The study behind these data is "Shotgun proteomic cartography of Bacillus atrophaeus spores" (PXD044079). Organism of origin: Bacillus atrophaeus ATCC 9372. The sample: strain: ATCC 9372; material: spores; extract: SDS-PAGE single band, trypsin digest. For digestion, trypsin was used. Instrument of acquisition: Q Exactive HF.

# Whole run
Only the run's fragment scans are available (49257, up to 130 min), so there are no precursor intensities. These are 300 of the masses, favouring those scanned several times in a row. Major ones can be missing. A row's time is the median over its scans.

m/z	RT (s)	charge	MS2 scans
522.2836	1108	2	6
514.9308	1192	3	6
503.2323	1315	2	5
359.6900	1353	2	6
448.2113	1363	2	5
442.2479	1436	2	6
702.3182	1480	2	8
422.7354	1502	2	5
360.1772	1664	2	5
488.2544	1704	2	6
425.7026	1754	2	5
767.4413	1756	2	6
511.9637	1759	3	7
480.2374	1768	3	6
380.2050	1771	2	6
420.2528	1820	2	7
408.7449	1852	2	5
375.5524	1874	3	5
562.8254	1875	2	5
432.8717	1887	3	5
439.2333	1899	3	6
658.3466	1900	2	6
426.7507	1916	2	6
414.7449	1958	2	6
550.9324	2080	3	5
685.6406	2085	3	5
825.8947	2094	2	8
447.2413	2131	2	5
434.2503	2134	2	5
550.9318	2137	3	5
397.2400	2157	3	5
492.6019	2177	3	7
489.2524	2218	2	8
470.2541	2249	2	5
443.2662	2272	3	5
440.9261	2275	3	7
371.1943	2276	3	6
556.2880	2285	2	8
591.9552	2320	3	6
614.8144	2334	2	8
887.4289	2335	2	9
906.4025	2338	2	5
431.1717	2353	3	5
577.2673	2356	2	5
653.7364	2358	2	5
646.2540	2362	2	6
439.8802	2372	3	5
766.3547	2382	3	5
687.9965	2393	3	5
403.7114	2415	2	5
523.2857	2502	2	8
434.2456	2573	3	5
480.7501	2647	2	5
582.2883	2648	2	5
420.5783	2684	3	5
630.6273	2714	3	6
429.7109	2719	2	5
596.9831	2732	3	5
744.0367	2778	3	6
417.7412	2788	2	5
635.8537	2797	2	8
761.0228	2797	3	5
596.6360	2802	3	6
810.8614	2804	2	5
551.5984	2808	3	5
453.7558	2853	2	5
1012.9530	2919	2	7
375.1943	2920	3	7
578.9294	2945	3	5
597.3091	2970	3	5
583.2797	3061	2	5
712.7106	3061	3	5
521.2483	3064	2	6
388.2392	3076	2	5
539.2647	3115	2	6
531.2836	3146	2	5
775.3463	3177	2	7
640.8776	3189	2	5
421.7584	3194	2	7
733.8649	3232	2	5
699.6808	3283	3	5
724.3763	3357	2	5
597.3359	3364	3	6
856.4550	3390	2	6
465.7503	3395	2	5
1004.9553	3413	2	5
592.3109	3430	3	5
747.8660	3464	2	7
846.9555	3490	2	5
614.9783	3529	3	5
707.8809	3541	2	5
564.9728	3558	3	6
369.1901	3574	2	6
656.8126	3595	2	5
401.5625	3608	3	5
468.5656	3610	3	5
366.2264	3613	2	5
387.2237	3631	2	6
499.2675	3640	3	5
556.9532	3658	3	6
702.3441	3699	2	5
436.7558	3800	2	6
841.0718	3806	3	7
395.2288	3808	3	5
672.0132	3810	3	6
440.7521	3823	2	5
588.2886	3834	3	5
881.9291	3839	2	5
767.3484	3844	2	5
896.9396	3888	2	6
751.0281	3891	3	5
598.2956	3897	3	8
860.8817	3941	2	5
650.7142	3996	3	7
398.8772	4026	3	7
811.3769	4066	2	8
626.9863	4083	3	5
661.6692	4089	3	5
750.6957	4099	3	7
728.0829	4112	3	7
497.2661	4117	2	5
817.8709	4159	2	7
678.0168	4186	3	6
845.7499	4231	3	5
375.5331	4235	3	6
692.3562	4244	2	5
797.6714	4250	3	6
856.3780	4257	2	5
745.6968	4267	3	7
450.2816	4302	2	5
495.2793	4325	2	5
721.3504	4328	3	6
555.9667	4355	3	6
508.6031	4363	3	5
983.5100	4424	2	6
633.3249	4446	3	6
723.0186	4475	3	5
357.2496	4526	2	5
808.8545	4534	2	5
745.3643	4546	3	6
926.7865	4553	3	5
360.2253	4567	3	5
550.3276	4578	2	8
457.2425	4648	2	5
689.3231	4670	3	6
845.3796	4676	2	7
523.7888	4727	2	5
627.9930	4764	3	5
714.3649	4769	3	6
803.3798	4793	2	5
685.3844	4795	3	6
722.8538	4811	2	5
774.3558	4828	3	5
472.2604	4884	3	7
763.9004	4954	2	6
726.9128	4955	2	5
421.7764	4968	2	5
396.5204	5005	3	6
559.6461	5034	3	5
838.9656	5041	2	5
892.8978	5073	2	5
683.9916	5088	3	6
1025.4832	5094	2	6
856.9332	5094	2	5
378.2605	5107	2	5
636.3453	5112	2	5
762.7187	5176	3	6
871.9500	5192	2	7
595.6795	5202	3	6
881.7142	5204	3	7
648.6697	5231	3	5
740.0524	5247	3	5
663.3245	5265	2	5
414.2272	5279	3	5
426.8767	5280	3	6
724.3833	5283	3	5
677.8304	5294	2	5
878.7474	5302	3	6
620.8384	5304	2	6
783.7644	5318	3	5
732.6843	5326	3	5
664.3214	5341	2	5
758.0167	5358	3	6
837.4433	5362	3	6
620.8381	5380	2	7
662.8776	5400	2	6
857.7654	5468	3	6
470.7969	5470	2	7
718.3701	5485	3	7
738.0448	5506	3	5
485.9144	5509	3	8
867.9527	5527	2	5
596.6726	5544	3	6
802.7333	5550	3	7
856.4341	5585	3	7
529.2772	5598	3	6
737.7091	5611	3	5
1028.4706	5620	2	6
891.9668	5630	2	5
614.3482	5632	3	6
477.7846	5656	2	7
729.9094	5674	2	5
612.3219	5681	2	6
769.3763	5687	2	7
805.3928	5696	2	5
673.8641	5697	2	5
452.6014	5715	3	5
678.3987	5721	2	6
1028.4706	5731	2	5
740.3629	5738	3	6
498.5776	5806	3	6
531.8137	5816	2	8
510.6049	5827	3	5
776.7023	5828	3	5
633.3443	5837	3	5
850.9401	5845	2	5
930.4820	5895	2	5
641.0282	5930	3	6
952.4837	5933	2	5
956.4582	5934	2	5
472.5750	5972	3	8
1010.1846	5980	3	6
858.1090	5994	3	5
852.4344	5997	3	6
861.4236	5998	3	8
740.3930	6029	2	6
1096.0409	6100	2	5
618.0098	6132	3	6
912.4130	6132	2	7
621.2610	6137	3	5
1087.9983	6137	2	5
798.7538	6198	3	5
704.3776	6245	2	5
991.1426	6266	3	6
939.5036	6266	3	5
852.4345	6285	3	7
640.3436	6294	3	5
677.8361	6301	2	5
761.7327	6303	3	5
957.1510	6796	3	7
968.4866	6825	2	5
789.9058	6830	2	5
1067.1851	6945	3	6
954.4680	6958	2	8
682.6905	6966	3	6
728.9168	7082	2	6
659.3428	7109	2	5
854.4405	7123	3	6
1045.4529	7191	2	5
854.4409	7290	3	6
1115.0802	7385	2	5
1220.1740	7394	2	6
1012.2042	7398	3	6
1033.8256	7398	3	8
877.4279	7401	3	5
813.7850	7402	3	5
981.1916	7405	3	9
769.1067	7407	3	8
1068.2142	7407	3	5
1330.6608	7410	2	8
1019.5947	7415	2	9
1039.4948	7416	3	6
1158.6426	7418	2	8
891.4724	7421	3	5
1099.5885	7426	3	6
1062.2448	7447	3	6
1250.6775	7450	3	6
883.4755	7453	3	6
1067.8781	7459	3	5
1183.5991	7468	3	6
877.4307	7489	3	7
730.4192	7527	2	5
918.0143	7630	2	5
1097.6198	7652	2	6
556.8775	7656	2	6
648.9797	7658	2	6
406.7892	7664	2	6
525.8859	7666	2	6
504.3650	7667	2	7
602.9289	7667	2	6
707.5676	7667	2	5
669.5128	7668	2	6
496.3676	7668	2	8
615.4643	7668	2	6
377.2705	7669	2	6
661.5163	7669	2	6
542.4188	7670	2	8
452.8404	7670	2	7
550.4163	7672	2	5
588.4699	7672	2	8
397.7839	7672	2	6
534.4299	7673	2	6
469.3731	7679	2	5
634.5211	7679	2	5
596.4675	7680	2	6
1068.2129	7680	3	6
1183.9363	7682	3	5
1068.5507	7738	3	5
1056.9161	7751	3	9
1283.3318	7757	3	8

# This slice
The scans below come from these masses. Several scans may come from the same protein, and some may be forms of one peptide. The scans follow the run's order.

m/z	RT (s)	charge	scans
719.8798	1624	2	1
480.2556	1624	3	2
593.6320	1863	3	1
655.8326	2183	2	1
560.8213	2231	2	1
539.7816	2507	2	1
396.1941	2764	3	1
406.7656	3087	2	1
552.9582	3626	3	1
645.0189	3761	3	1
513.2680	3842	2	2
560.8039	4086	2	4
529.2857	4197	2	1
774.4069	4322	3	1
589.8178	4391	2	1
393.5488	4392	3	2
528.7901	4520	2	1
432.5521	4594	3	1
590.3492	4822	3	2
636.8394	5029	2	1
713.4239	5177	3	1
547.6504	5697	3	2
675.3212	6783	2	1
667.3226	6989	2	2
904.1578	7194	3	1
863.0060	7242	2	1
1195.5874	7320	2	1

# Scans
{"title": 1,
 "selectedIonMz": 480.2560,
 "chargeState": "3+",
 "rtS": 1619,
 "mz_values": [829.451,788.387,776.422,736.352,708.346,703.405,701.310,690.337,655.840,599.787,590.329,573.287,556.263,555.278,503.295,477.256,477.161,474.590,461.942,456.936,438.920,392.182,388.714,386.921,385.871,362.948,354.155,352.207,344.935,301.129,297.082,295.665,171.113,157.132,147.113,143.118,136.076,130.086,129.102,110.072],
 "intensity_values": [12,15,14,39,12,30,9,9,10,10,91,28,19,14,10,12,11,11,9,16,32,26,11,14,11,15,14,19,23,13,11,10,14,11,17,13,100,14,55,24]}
Interpreted peaks:
129.102 → y1-H2O
130.086 → y1-NH3
136.076 → imm(Y)
147.113 → y1
295.665 → y5²⁺
352.207 → y6²⁺
477.256 → y8²⁺
503.295 → y4
555.278 → b5-H2O
556.263 → b5-NH3
573.287 → b5
590.329 → y5
655.840 → y11²⁺
703.405 → y6
736.352 → b6
Potential peptides:
1. KIDESYLSNNKK 0.99
Protein: Signal peptidase I (BATR1942_04970, A0ABM5LVM0)

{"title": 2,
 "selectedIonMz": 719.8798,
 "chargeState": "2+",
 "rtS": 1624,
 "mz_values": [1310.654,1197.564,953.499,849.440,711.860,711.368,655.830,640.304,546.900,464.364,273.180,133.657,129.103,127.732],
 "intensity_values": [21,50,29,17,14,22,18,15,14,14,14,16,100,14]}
Interpreted peaks:
129.103 → y1-H2O
655.830 → y11²⁺
711.368 → precursor-NH3²⁺
849.440 → b7
953.499 → y8
1197.564 → y10
1310.654 → y11
Potential peptides:
1. KIDESYLSNNKK 0.90
Protein: Signal peptidase I (BATR1942_04970, A0ABM5LVM0)

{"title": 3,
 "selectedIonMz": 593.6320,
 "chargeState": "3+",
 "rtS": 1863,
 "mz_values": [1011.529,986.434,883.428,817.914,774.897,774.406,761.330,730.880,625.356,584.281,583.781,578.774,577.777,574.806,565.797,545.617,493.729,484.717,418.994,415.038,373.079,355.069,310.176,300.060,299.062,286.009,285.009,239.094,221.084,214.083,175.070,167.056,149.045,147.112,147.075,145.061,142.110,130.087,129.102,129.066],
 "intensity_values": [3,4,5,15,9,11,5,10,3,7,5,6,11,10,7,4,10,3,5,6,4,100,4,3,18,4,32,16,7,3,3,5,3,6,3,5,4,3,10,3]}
Interpreted peaks:
129.102 → y1-H2O
130.087 → y1-NH3
145.061 → b2
147.112 → y1
214.083 → b3-H2O
310.176 → y2
577.777 → b11²⁺
625.356 → y5
730.880 → y12²⁺
774.406 → y13²⁺
817.914 → y14²⁺
883.428 → y7
1011.529 → y8
Potential peptides:
1. GSSSSSFKKEETITYK 0.99
Protein: Ferrichrome ABC transporter ferrichrome-binding lipoprotein (BATR1942_14595, A0ABM5M103)

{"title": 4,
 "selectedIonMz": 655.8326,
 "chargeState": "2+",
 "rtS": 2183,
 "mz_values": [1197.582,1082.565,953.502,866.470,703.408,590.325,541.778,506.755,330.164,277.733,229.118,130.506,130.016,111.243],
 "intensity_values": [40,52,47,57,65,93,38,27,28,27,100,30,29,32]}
Interpreted peaks:
229.118 → b2
330.164 → a3
541.778 → y9²⁺
590.325 → y5
703.408 → y6
866.470 → y7
953.502 → y8
1197.582 → y10
Potential peptides:
1. IDESYLSNNKK 0.99
Protein: Signal peptidase I (BATR1942_04970, A0ABM5LVM0)

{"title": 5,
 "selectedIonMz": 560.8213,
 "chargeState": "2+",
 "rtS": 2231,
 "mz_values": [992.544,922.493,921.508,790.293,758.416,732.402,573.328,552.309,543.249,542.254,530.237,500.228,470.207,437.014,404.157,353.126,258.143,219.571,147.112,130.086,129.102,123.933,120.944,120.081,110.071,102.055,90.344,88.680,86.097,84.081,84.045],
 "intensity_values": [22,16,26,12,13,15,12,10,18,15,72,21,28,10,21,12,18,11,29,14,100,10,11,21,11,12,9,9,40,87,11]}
Interpreted peaks:
84.045 → imm(E-H2O)
84.081 → imm(K-NH3)
86.097 → imm(L/I)
102.055 → imm(E)
129.102 → y1-H2O
130.086 → y1-NH3
147.112 → y1
258.143 → y2-H2O
552.309 → precursor-NH3²⁺
732.402 → b6
921.508 → y7
992.544 → y8
Potential peptides:
1. KAYQQLLEK 0.99
Protein: Spore coat protein H (BATR1942_15920, A0ABM5M234)

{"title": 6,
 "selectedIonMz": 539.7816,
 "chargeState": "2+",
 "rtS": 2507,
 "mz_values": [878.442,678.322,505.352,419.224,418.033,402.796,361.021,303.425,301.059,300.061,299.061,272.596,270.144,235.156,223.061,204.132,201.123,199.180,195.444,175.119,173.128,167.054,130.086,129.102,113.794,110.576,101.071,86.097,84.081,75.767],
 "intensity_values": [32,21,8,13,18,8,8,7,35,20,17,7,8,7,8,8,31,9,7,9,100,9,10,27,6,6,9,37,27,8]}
Interpreted peaks:
84.081 → imm(K-NH3)
86.097 → imm(L/I)
101.071 → imm(Q)
129.102 → y1-H2O
130.086 → y1-NH3
173.128 → a2
201.123 → b2
204.132 → y2
270.144 → b3-H2O
419.224 → y4
678.322 → y6
878.442 → y8
Potential peptides:
1. TVSIMQTNGK 0.90
Protein: Ferrichrome ABC transporter ferrichrome-binding lipoprotein (BATR1942_14595, A0ABM5M103)

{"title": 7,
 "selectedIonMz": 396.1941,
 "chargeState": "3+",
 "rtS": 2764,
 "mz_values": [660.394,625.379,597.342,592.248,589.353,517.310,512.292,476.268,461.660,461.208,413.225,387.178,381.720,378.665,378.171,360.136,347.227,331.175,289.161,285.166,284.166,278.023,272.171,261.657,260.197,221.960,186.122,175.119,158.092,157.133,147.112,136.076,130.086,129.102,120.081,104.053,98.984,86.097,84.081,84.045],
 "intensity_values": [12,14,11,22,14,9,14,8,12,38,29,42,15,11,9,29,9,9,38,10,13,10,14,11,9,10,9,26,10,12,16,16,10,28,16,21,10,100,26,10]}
Interpreted peaks:
84.081 → imm(K-NH3)
104.053 → imm(M)
120.081 → imm(F)
136.076 → imm(Y)
158.092 → y1-NH3
175.119 → y1
186.122 → b2
289.161 → y2
331.175 → b3-H2O
461.208 → y4
592.248 → y5
Potential peptides:
1. GKYFVMGDNR 0.99
Protein: Signal peptidase I (BATR1942_04970, A0ABM5LVM0)
Looks chimeric with: RQQIAIESLK, charge 3, m/z 395.90; its peaks: y1 147.112, y2 260.197, b2 285.166, y3 347.227, b3 413.225, y4 476.268, y5 589.353, b5 597.342, y6 660.394

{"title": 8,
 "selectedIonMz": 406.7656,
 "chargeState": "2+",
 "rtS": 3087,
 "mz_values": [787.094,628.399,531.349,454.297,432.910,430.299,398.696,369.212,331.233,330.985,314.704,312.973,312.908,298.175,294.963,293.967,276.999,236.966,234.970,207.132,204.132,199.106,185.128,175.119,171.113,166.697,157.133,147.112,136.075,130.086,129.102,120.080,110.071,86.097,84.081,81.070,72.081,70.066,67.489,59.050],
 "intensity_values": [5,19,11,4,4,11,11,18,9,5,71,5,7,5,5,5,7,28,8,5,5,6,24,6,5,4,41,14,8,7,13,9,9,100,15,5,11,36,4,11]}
Interpreted peaks:
70.066 → imm(P)
72.081 → imm(V)
84.081 → imm(K-NH3)
86.097 → imm(L/I)
129.102 → y1-H2O
130.086 → y1-NH3
147.112 → y1
157.133 → a2
171.113 → internal VA
185.128 → b2
199.106 → internal PT
298.175 → internal PTV
314.704 → y6²⁺
331.233 → y3
369.212 → internal APTV
430.299 → y4
531.349 → y5
628.399 → y6
Potential peptides:
1. IAPTVALK 0.99
Protein: Ferrichrome ABC transporter ferrichrome-binding lipoprotein (BATR1942_14595, A0ABM5M103)

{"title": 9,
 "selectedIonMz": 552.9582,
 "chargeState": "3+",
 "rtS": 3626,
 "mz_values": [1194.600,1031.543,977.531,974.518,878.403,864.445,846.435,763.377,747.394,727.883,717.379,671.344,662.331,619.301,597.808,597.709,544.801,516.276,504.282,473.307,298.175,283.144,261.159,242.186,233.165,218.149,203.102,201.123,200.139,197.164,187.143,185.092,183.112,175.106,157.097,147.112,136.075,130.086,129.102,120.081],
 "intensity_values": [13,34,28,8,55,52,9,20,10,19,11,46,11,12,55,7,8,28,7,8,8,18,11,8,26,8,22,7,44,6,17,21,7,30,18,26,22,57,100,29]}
Interpreted peaks:
120.081 → imm(F)
129.102 → y1-H2O
130.086 → y1-NH3
136.075 → imm(Y)
147.112 → y1
175.106 → a2
185.092 → b2-H2O
200.139 → y2-H2O
201.123 → y2-NH3
203.102 → b2
218.149 → y2
233.165 → internal LF-CO
261.159 → internal LF
298.175 → b3-H2O
504.282 → y5
516.276 → y11²⁺
597.808 → y12²⁺
619.301 → y6
662.331 → y13-H2O²⁺
671.344 → y13²⁺
727.883 → y14²⁺
747.394 → y7
974.518 → y10
1031.543 → y11
1194.600 → y12
Potential peptides:
1. TTLFYGGGIKDANTAK 0.99
Protein: Heptaprenylglyceryl phosphate synthase (pcrB, A0ABM5LTN7)
Looks chimeric with: KLFEDVNIK, charge 2, m/z 553.32; its peaks: b2 242.186, y4 473.307, y6 717.379, b7 846.435, y7 864.445, y8 977.531

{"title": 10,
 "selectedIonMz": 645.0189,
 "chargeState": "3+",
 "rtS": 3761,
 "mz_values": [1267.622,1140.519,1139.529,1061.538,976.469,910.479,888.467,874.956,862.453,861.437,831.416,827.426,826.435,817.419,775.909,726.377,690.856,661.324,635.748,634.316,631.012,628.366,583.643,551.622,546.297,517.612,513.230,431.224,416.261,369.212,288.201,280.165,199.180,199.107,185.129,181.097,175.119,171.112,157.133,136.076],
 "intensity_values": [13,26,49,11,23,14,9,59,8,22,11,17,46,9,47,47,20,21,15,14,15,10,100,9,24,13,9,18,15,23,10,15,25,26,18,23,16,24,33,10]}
Compared with scan 8, this peptide measures about 1120.52 Da heavier. Shared peaks include that scan's b2. Moved by the same mass, divided by the ion's charge: scan 8's y1 to 1267.622 (y10 here), y6²⁺ to 874.956 (y15²⁺ here).
Interpreted peaks:
136.076 → imm(Y)
157.133 → a2
171.112 → internal VA
175.119 → y1
181.097 → internal PT-H2O
185.129 → b2
199.107 → internal PT
369.212 → internal APTV
431.224 → y7²⁺
546.297 → y4
583.643 → y15³⁺
634.316 → y10²⁺
661.324 → y5
690.856 → y11²⁺
726.377 → y12²⁺
775.909 → y13²⁺
826.435 → y14²⁺
861.437 → y7
874.956 → y15²⁺
910.479 → y16²⁺
976.469 → y8
1139.529 → y9
1267.622 → y10
Potential peptides:
1. IAPTVALKYDSLDNKER 0.99
Protein: Ferrichrome ABC transporter ferrichrome-binding lipoprotein (BATR1942_14595, A0ABM5M103)

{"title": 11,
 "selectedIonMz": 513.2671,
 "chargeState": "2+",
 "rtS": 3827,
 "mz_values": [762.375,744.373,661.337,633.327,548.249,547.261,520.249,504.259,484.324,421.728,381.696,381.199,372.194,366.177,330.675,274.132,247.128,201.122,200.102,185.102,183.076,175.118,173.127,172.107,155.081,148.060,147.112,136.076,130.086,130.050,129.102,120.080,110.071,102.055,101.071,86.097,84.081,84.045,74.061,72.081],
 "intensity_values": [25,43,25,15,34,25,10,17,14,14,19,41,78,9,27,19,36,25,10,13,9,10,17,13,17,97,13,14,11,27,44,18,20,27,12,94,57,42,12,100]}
Interpreted peaks:
72.081 → imm(V)
74.061 → imm(T)
84.045 → imm(E-H2O)
86.097 → imm(L/I)
101.071 → a1
102.055 → imm(E)
110.071 → imm(H)
130.050 → y1-H2O
148.060 → y1
172.107 → a2
173.127 → internal TV-CO
183.076 → b2-NH3
200.102 → b2
201.122 → internal TV
247.128 → y2
274.132 → b5-H2O²⁺
330.675 → b6-H2O²⁺
366.177 → internal LDH
381.199 → b7-H2O²⁺
381.696 → b7-NH3²⁺
504.259 → precursor-H2O²⁺
547.261 → b5-H2O
548.249 → b5-NH3
661.337 → b6-NH3
762.375 → b7-NH3
Potential peptides:
1. QALDHLTVE 0.90
Protein: Formate-dependent phosphoribosylglycinamide formyltransferase (purT, A0ABN3ZM55)

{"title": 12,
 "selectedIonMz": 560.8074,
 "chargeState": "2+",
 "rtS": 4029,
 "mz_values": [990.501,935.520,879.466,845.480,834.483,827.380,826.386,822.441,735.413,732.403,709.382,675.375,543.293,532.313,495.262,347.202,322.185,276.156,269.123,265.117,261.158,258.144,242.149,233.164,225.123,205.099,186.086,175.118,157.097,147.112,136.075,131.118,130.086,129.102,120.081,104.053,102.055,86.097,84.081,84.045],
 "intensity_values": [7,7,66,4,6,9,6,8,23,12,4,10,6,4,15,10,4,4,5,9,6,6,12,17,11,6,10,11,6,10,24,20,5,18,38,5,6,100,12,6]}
Interpreted peaks:
84.045 → imm(Q-NH3)
86.097 → imm(L/I)
120.081 → imm(F)
175.118 → y1
186.086 → internal QG
225.123 → b2-NH3
242.149 → b2
347.202 → y3
495.262 → y9-H2O²⁺
675.375 → y6
822.441 → y7
879.466 → y8
990.501 → y9-NH3
Potential peptides:
1. IQGFNTLTAR 0.99
Protein: Spore coat protein H (BATR1942_15920, A0ABM5M234)

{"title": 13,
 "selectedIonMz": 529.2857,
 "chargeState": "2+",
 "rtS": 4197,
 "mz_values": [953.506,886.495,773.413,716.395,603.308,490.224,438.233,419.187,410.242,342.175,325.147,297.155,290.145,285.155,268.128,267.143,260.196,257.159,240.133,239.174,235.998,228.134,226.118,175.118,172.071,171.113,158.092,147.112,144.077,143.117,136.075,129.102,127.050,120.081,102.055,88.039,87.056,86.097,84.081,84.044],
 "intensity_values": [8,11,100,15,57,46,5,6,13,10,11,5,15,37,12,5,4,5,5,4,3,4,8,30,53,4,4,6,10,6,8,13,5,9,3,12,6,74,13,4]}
Interpreted peaks:
84.044 → imm(E-H2O)
86.097 → imm(L/I)
87.056 → a1
88.039 → imm(D)
102.055 → imm(E)
143.117 → internal GL-CO
144.077 → a2
158.092 → y1-NH3
171.113 → internal GL
172.071 → b2
175.118 → y1
228.134 → internal GLG
257.159 → a3
267.143 → b3-H2O
268.128 → b3-NH3
285.155 → b3
290.145 → y2
325.147 → b4-NH3
342.175 → b4
419.187 → y3
438.233 → b5-NH3
490.224 → y4
603.308 → y5
716.395 → y6
773.413 → y7
886.495 → y8
Potential peptides:
1. NGLGLIAEDR 0.99
Protein: Signal peptidase I (BATR1942_04970, A0ABM5LVM0)

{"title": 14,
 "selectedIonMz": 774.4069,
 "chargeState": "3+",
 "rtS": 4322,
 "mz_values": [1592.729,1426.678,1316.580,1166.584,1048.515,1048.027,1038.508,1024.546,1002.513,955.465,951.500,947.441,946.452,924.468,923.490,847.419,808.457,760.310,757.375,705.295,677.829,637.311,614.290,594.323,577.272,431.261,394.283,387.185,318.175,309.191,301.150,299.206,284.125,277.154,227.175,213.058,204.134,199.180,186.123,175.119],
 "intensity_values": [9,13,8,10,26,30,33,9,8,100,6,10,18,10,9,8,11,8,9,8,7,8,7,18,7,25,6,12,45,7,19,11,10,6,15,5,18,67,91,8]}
Interpreted peaks:
186.123 → y2-H2O
199.180 → a2
204.134 → y2
227.175 → b2
277.154 → internal LY
284.125 → internal PGE
299.206 → internal IGK
301.150 → y3-NH3
318.175 → y3
387.185 → internal GETV
394.283 → b4-H2O
431.261 → y4
594.323 → y5
757.375 → b14²⁺
808.457 → y7
923.490 → y8
946.452 → y17-H2O²⁺
955.465 → y17²⁺
1002.513 → b18²⁺
1038.508 → y9
1048.027 → y19²⁺
1166.584 → y10
1426.678 → y12
Potential peptides:
1. LIGKPGETVEMKDDTLYINGK 0.99
Protein: Signal peptidase I (BATR1942_04970, A0ABM5LVM0)

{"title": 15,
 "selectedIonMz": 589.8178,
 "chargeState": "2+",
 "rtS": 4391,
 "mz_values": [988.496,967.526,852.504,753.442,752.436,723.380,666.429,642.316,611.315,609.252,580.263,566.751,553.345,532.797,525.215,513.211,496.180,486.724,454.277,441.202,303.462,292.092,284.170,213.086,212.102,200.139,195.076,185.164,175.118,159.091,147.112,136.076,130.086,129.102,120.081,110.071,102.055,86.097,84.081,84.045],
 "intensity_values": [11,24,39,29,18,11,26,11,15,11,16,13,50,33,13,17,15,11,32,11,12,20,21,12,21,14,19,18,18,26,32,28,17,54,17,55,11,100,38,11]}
Interpreted peaks:
84.081 → imm(K-NH3)
86.097 → imm(L/I)
110.071 → imm(H)
129.102 → y1-H2O
130.086 → y1-NH3
147.112 → y1
159.091 → imm(W)
195.076 → b2-NH3
212.102 → b2
213.086 → internal PD
284.170 → y2
454.277 → y4
496.180 → b4-NH3
513.211 → b4
532.797 → y9²⁺
553.345 → y5
611.315 → internal PDWIV
666.429 → y6
852.504 → y7
967.526 → y8
Potential peptides:
1. NPDWIVGLHK 0.99
Protein: Heptaprenylglyceryl phosphate synthase (pcrB, A0ABM5LTN7)

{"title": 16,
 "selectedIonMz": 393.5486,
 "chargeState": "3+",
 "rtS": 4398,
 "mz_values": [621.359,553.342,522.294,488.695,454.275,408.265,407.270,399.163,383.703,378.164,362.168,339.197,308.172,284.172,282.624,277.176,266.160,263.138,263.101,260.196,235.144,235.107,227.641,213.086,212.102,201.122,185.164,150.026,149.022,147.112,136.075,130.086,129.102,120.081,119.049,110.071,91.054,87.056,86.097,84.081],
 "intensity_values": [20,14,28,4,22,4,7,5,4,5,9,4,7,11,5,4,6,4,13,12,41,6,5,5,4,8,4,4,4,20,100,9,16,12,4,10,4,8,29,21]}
The same neutral mass as scan 15, in a different charge state and at about the same time. The peaks in common include scan 15's b2, y1, y2, y4 and y5.
Interpreted peaks:
84.081 → imm(K-NH3)
86.097 → imm(L/I)
87.056 → a1
110.071 → imm(H)
129.102 → y1-H2O
130.086 → y1-NH3
147.112 → y1
212.102 → b2
227.641 → y4²⁺
266.160 → y2-H2O
277.176 → y5²⁺
284.172 → y2
308.172 → internal GLH
399.163 → internal PDW
454.275 → y4
553.342 → y5
Potential peptides:
1. NPDWIVGLHK 0.99
Protein: Heptaprenylglyceryl phosphate synthase (pcrB, A0ABM5LTN7)

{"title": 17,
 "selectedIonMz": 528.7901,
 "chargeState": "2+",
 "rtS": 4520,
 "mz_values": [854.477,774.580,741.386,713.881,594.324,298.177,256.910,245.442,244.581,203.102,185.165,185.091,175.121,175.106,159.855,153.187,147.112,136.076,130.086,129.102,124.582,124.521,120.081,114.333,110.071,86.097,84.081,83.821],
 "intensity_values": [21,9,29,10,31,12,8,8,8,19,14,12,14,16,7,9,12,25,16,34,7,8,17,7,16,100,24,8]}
Against scan 9, this peptide measures about 600.29 Da lighter. Shared peaks include scan 9's b2 and y1. Shifted by that mass: that scan's y12 to 594.324 (y6 here).
Interpreted peaks:
84.081 → imm(K-NH3)
86.097 → imm(L/I)
120.081 → imm(F)
129.102 → y1-H2O
130.086 → y1-NH3
136.076 → imm(Y)
147.112 → y1
175.106 → a2
185.091 → b2-H2O
203.102 → b2
298.177 → b3-H2O
594.324 → y6
741.386 → y7
854.477 → y8
Potential peptides:
1. TTLFYGGGIK 0.90
Protein: Heptaprenylglyceryl phosphate synthase (pcrB, A0ABM5LTN7)

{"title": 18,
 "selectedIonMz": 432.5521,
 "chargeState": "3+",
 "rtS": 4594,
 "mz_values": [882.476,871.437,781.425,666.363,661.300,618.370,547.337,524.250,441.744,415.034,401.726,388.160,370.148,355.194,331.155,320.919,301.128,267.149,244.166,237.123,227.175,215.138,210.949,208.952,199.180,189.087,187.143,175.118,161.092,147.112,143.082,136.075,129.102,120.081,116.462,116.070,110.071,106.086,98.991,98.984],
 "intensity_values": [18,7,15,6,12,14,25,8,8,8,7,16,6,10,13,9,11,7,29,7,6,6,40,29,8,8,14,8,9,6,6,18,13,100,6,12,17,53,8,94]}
Interpreted peaks:
110.071 → imm(H)
120.081 → imm(F)
129.102 → y1-H2O
136.075 → imm(Y)
147.112 → y1
244.166 → y2
355.194 → y3-NH3
370.148 → b3-H2O
388.160 → b3
666.363 → y5
Potential peptides:
1. SYHIEFFQPK 0.90
Protein: Spore coat protein H (BATR1942_15920, A0ABM5M234)

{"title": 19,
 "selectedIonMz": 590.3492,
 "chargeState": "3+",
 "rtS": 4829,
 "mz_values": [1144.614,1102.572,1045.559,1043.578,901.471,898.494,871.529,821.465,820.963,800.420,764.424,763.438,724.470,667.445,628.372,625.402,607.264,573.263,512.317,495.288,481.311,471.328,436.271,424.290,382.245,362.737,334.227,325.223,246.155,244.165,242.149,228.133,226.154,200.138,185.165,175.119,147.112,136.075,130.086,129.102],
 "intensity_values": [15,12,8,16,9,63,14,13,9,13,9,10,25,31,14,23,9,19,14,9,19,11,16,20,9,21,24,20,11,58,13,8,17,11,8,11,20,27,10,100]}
Interpreted peaks:
129.102 → y1-H2O
130.086 → y1-NH3
147.112 → y1
200.138 → internal NL-CO
226.154 → y2-H2O
228.133 → internal NL
244.165 → y2
325.223 → y3-H2O
334.227 → y6²⁺
362.737 → y7²⁺
382.245 → internal GPVK
424.290 → internal PVKV
436.271 → y8²⁺
471.328 → y4
495.288 → b5-NH3
512.317 → b5
625.402 → b6
667.445 → y6
724.470 → y7
763.438 → b15²⁺
764.424 → y15²⁺
820.963 → y16²⁺
821.465 → y16²⁺ isotope
871.529 → y8
898.494 → b9
1043.578 → y10
1045.559 → b10
1102.572 → b11
1144.614 → y11
Potential peptides:
1. KLGVNLTGDFGPVKVPK 0.99
Protein: Signal peptidase I (BATR1942_04970, A0ABM5LVM0)

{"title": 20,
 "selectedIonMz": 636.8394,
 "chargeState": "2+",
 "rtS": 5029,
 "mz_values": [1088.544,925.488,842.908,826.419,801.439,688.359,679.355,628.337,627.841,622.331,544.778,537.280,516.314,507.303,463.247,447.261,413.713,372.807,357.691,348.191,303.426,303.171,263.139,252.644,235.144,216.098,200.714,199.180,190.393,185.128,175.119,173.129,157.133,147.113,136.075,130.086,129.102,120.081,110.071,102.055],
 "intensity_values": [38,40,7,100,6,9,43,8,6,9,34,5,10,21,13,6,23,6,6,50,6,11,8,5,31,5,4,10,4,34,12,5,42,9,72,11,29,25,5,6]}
Interpreted peaks:
120.081 → imm(F)
136.075 → imm(Y)
157.133 → a2
175.119 → y1
185.128 → b2
235.144 → internal YV-CO
263.139 → internal YV
348.191 → b3
413.713 → y7²⁺
447.261 → b4
463.247 → y8²⁺
507.303 → y4
544.778 → y9²⁺
622.331 → y5
679.355 → y6
826.419 → y7
925.488 → y8
1088.544 → y9
Potential peptides:
1. AIYVFGDKFGR 0.99
Protein: Ferrichrome ABC transporter ferrichrome-binding lipoprotein (BATR1942_14595, A0ABM5M103)

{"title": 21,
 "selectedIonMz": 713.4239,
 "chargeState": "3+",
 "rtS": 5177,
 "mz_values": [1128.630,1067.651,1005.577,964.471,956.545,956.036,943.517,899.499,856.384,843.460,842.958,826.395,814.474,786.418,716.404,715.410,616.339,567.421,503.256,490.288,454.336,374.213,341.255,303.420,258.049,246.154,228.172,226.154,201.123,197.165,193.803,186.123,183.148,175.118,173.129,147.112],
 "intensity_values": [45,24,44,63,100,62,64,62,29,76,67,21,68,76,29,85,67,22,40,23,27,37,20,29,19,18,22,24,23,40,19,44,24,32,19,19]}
Interpreted peaks:
175.118 → y1
186.123 → internal GK
228.172 → b2
341.255 → b3
374.213 → y3
454.336 → b4
503.256 → y4
567.421 → b5
616.339 → y5
715.410 → y6
786.418 → y15²⁺
814.474 → y7
842.958 → y16²⁺
843.460 → y16²⁺ isotope
899.499 → y17²⁺
943.517 → y8
956.036 → y18²⁺
956.545 → y18²⁺ isotope
1005.577 → y19²⁺
1067.651 → b11
1128.630 → y10
Potential peptides:
1. KVLLLGSGELGKEVVIEAQR 0.99
Protein: Formate-dependent phosphoribosylglycinamide formyltransferase (purT, A0ABN3ZM55)

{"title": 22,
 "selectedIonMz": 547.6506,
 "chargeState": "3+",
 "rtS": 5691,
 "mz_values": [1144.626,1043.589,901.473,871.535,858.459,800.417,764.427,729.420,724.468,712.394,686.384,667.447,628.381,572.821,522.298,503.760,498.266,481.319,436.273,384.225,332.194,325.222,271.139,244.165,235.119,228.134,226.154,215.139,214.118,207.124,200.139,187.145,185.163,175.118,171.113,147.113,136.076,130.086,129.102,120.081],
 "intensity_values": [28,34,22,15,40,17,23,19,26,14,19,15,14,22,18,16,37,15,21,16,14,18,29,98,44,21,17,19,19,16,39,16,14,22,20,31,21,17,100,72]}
Against scan 19, the neutral mass is about 128.10 Da lighter. Shared peaks include scan 19's y2, y6, y7, y8, y8²⁺, y10, y11 and y15²⁺. Shifted by that mass: scan 19's b5 to 384.225 (b4 here).
Interpreted peaks:
120.081 → imm(F)
129.102 → y1-H2O
130.086 → y1-NH3
147.113 → y1
171.113 → b2
187.145 → internal LT-CO
200.139 → internal NL-CO
214.118 → internal VN
215.139 → internal LT
226.154 → y2-H2O
228.134 → internal NL
244.165 → y2
271.139 → internal GVN
325.222 → y3-H2O
384.225 → b4
436.273 → y8²⁺
522.298 → y10²⁺
572.821 → y11²⁺
667.447 → y6
686.384 → y13²⁺
724.468 → y7
764.427 → y15²⁺
871.535 → y8
1043.589 → y10
1144.626 → y11
Potential peptides:
1. LGVNLTGDFGPVKVPK 0.99
Protein: Signal peptidase I (BATR1942_04970, A0ABM5LVM0)

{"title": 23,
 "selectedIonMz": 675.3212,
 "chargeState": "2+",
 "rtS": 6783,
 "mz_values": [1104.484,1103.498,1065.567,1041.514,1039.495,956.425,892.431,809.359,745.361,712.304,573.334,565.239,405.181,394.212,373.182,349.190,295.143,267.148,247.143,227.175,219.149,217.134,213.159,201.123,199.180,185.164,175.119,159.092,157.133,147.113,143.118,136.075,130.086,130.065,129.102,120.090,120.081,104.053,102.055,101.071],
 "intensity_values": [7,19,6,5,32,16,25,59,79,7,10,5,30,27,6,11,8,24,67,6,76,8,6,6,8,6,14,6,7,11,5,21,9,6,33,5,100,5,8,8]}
Interpreted peaks:
102.055 → imm(E)
104.053 → imm(M)
120.081 → imm(F)
175.119 → y1
219.149 → a2
247.143 → b2
267.148 → internal FF-CO
295.143 → internal FF
373.182 → y6-CH4SO²⁺
394.212 → b3
405.181 → y6²⁺
565.239 → y4
712.304 → y5
745.361 → y6-CH4SO
809.359 → y6
892.431 → y7-CH4SO
956.425 → y7
1039.495 → y8-CH4SO
1103.498 → y8
Potential peptides:
1. FVFFPFNEM[+15.9949]R 0.99
Protein: Signal peptidase I (BATR1942_04970, A0ABM5LVM0)

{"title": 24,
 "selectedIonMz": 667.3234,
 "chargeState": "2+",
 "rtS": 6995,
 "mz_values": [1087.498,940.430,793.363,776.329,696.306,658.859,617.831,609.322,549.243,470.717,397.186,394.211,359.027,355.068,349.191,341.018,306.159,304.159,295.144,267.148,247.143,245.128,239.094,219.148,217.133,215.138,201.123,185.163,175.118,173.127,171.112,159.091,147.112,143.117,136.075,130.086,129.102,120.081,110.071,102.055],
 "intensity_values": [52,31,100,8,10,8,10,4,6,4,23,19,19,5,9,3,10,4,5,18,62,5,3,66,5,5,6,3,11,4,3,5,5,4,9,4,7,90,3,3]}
Compared with scan 23, the neutral mass is about 16.00 Da lighter. Shared peaks include that scan's b2, b3 and y1. Moved by the same mass, divided by the ion's charge: that scan's y4 to 549.243, y5 to 696.306, y6 to 793.363, y6²⁺ to 397.186, y7 to 940.430.
Interpreted peaks:
102.055 → imm(E)
120.081 → imm(F)
175.118 → y1
217.133 → internal FP-CO
219.148 → a2
245.128 → internal FP
247.143 → b2
267.148 → internal FF-CO
295.144 → internal FF
306.159 → y2
394.211 → b3
397.186 → y6²⁺
470.717 → y7²⁺
549.243 → y4
696.306 → y5
776.329 → y6-NH3
793.363 → y6
940.430 → y7
1087.498 → y8
Potential peptides:
1. FVFFPFNEMR 0.99
Protein: Signal peptidase I (BATR1942_04970, A0ABM5LVM0)

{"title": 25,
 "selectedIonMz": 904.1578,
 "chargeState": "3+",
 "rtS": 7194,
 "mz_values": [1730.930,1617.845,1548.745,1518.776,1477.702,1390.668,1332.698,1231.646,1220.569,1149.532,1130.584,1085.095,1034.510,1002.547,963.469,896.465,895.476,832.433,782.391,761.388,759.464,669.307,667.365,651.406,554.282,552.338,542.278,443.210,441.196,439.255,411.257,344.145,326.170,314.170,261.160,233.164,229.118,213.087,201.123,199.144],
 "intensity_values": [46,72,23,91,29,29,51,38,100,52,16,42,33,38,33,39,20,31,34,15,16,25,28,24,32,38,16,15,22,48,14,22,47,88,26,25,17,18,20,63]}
Interpreted peaks:
199.144 → b2
201.123 → internal DL-CO
213.087 → internal DP
229.118 → internal DL
314.170 → b3
326.170 → internal LDP
344.145 → internal DLD
439.255 → internal PDLI
441.196 → internal DLDP
443.210 → internal VDLD
542.278 → b5
552.338 → internal PDLII
651.406 → internal PDLIIV
759.464 → y6
1002.547 → y9
1085.095 → y19²⁺
1231.646 → y11
1332.698 → y12
1518.776 → y13
1617.845 → y14
1730.930 → y15
Potential peptides:
1. VVDLDPDLIIVWTTQGADIEKLEK 0.90
Protein: Ferrichrome ABC transporter ferrichrome-binding lipoprotein (BATR1942_14595, A0ABM5M103)
Looks chimeric with: FLASGIADAMATWVEAR, charge 2, m/z 904.95; its peaks: b2 261.160, y6 761.388, y7 832.433, y8 963.469, y9 1034.510, y10 1149.532, y11 1220.569, y13 1390.668, y14 1477.702, y15 1548.745

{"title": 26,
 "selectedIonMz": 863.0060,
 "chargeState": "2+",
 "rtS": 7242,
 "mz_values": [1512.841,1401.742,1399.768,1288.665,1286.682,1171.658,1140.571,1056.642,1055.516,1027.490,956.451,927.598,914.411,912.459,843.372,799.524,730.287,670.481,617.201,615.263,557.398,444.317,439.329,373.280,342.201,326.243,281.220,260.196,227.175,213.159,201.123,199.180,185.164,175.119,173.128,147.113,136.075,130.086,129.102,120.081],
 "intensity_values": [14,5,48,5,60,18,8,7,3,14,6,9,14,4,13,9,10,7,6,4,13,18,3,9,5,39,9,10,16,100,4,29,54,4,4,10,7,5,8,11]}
Interpreted peaks:
129.102 → y1-H2O
130.086 → y1-NH3
147.113 → y1
185.164 → a2
199.180 → internal LI-CO
213.159 → b2
227.175 → internal LI
260.196 → y2
326.243 → b3
342.201 → internal IID
373.280 → y3
439.329 → b4
444.317 → y4
557.398 → y5
670.481 → y6
799.524 → y7
927.598 → y8
1055.516 → b9
1056.642 → y9
1171.658 → y10
1286.682 → y11
1399.768 → y12
1512.841 → y13
Potential peptides:
1. VLIIDDEQEILALIK 0.99
Protein: YvrH (BATR1942_18425, A0ABM5M366)

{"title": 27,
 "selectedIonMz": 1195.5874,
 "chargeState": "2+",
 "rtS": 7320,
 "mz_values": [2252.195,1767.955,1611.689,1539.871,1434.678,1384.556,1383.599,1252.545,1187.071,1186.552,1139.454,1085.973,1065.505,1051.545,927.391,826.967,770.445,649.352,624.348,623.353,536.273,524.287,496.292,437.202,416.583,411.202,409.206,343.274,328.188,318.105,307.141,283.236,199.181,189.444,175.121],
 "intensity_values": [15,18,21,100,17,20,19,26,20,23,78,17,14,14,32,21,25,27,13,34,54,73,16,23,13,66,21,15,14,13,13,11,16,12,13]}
Interpreted peaks:
307.141 → y2
437.202 → b4-NH3
536.273 → b5-NH3
649.352 → b6-NH3
927.391 → y8
1139.454 → y10
1186.552 → precursor-H2O²⁺
1187.071 → precursor-NH3²⁺
1252.545 → y11
1383.599 → y12
1611.689 → y14
Potential peptides:
1. QPDIVLLDIMLPDGEGYDVC[+57.0215]K 0.90
Protein: YvrH (BATR1942_18425, A0ABM5M366)

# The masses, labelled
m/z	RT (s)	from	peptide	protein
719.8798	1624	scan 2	KIDESYLSNNKK	Signal peptidase I (A0ABM5LVM0)
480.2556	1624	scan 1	KIDESYLSNNKK	Signal peptidase I (A0ABM5LVM0)
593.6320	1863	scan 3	GSSSSSFKKEETITYK	Ferrichrome ABC transporter ferrichrome-binding lipoprotein (A0ABM5M103)
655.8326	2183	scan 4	IDESYLSNNKK	Signal peptidase I (A0ABM5LVM0)
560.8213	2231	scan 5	KAYQQLLEK	Spore coat protein H (A0ABM5M234)
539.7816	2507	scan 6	TVSIMQTNGK	Ferrichrome ABC transporter ferrichrome-binding lipoprotein (A0ABM5M103)
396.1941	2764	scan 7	GKYFVMGDNR	Signal peptidase I (A0ABM5LVM0)
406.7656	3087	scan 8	IAPTVALK	Ferrichrome ABC transporter ferrichrome-binding lipoprotein (A0ABM5M103)
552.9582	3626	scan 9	TTLFYGGGIKDANTAK	pcrB
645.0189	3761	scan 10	IAPTVALKYDSLDNKER	Ferrichrome ABC transporter ferrichrome-binding lipoprotein (A0ABM5M103)
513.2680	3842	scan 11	QALDHLTVE	purT
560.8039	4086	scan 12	IQGFNTLTAR	Spore coat protein H (A0ABM5M234)
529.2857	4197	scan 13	NGLGLIAEDR	Signal peptidase I (A0ABM5LVM0)
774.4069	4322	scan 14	LIGKPGETVEMKDDTLYINGK	Signal peptidase I (A0ABM5LVM0)
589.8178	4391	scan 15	NPDWIVGLHK	pcrB
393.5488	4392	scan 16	NPDWIVGLHK	pcrB
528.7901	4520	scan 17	TTLFYGGGIK	pcrB
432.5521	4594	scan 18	SYHIEFFQPK	Spore coat protein H (A0ABM5M234)
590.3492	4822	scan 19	KLGVNLTGDFGPVKVPK	Signal peptidase I (A0ABM5LVM0)
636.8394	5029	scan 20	AIYVFGDKFGR	Ferrichrome ABC transporter ferrichrome-binding lipoprotein (A0ABM5M103)
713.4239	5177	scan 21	KVLLLGSGELGKEVVIEAQR	purT
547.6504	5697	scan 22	LGVNLTGDFGPVKVPK	Signal peptidase I (A0ABM5LVM0)
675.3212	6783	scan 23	FVFFPFNEM[+15.9949]R	Signal peptidase I (A0ABM5LVM0)
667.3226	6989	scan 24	FVFFPFNEMR	Signal peptidase I (A0ABM5LVM0)
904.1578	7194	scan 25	VVDLDPDLIIVWTTQGADIEKLEK	Ferrichrome ABC transporter ferrichrome-binding lipoprotein (A0ABM5M103)
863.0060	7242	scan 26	VLIIDDEQEILALIK	YvrH (A0ABM5M366)
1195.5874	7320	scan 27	QPDIVLLDIMLPDGEGYDVC[+57.0215]K	YvrH (A0ABM5M366)

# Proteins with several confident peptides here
- Scans 1, 2, 4, 7, 13, 14, 19, 22, 23 and 24: 8 peptides of Signal peptidase I (BATR1942_04970, A0ABM5LVM0). These scans cover residues 95-127, 131-157, 165-174 and 181-190 of its 193 residues.
- Scans 3, 6, 8, 10, 20 and 25: 6 peptides of Ferrichrome ABC transporter ferrichrome-binding lipoprotein (BATR1942_14595, A0ABM5M103). These scans cover residues 32-47, 112-152 and 192-212 of its 316 residues.
- Scans 5, 12 and 18: 3 peptides of Spore coat protein H (BATR1942_15920, A0ABM5M234). These scans cover residues 61-70, 272-281 and 290-298 of its 363 residues.
- Scans 9, 15, 16 and 17: 3 peptides of Heptaprenylglyceryl phosphate synthase (pcrB, A0ABM5LTN7). These scans cover residues 89-98 and 182-197 of its 229 residues.
- Scans 11 and 21: 2 peptides of Formate-dependent phosphoribosylglycinamide formyltransferase (purT, A0ABN3ZM55). These scans cover residues 6-25 and 376-384 of its 384 residues.
- Scans 26 and 27: 2 peptides of YvrH (BATR1942_18425, A0ABM5M366). These scans cover residues 8-22 and 50-70 of its 236 residues.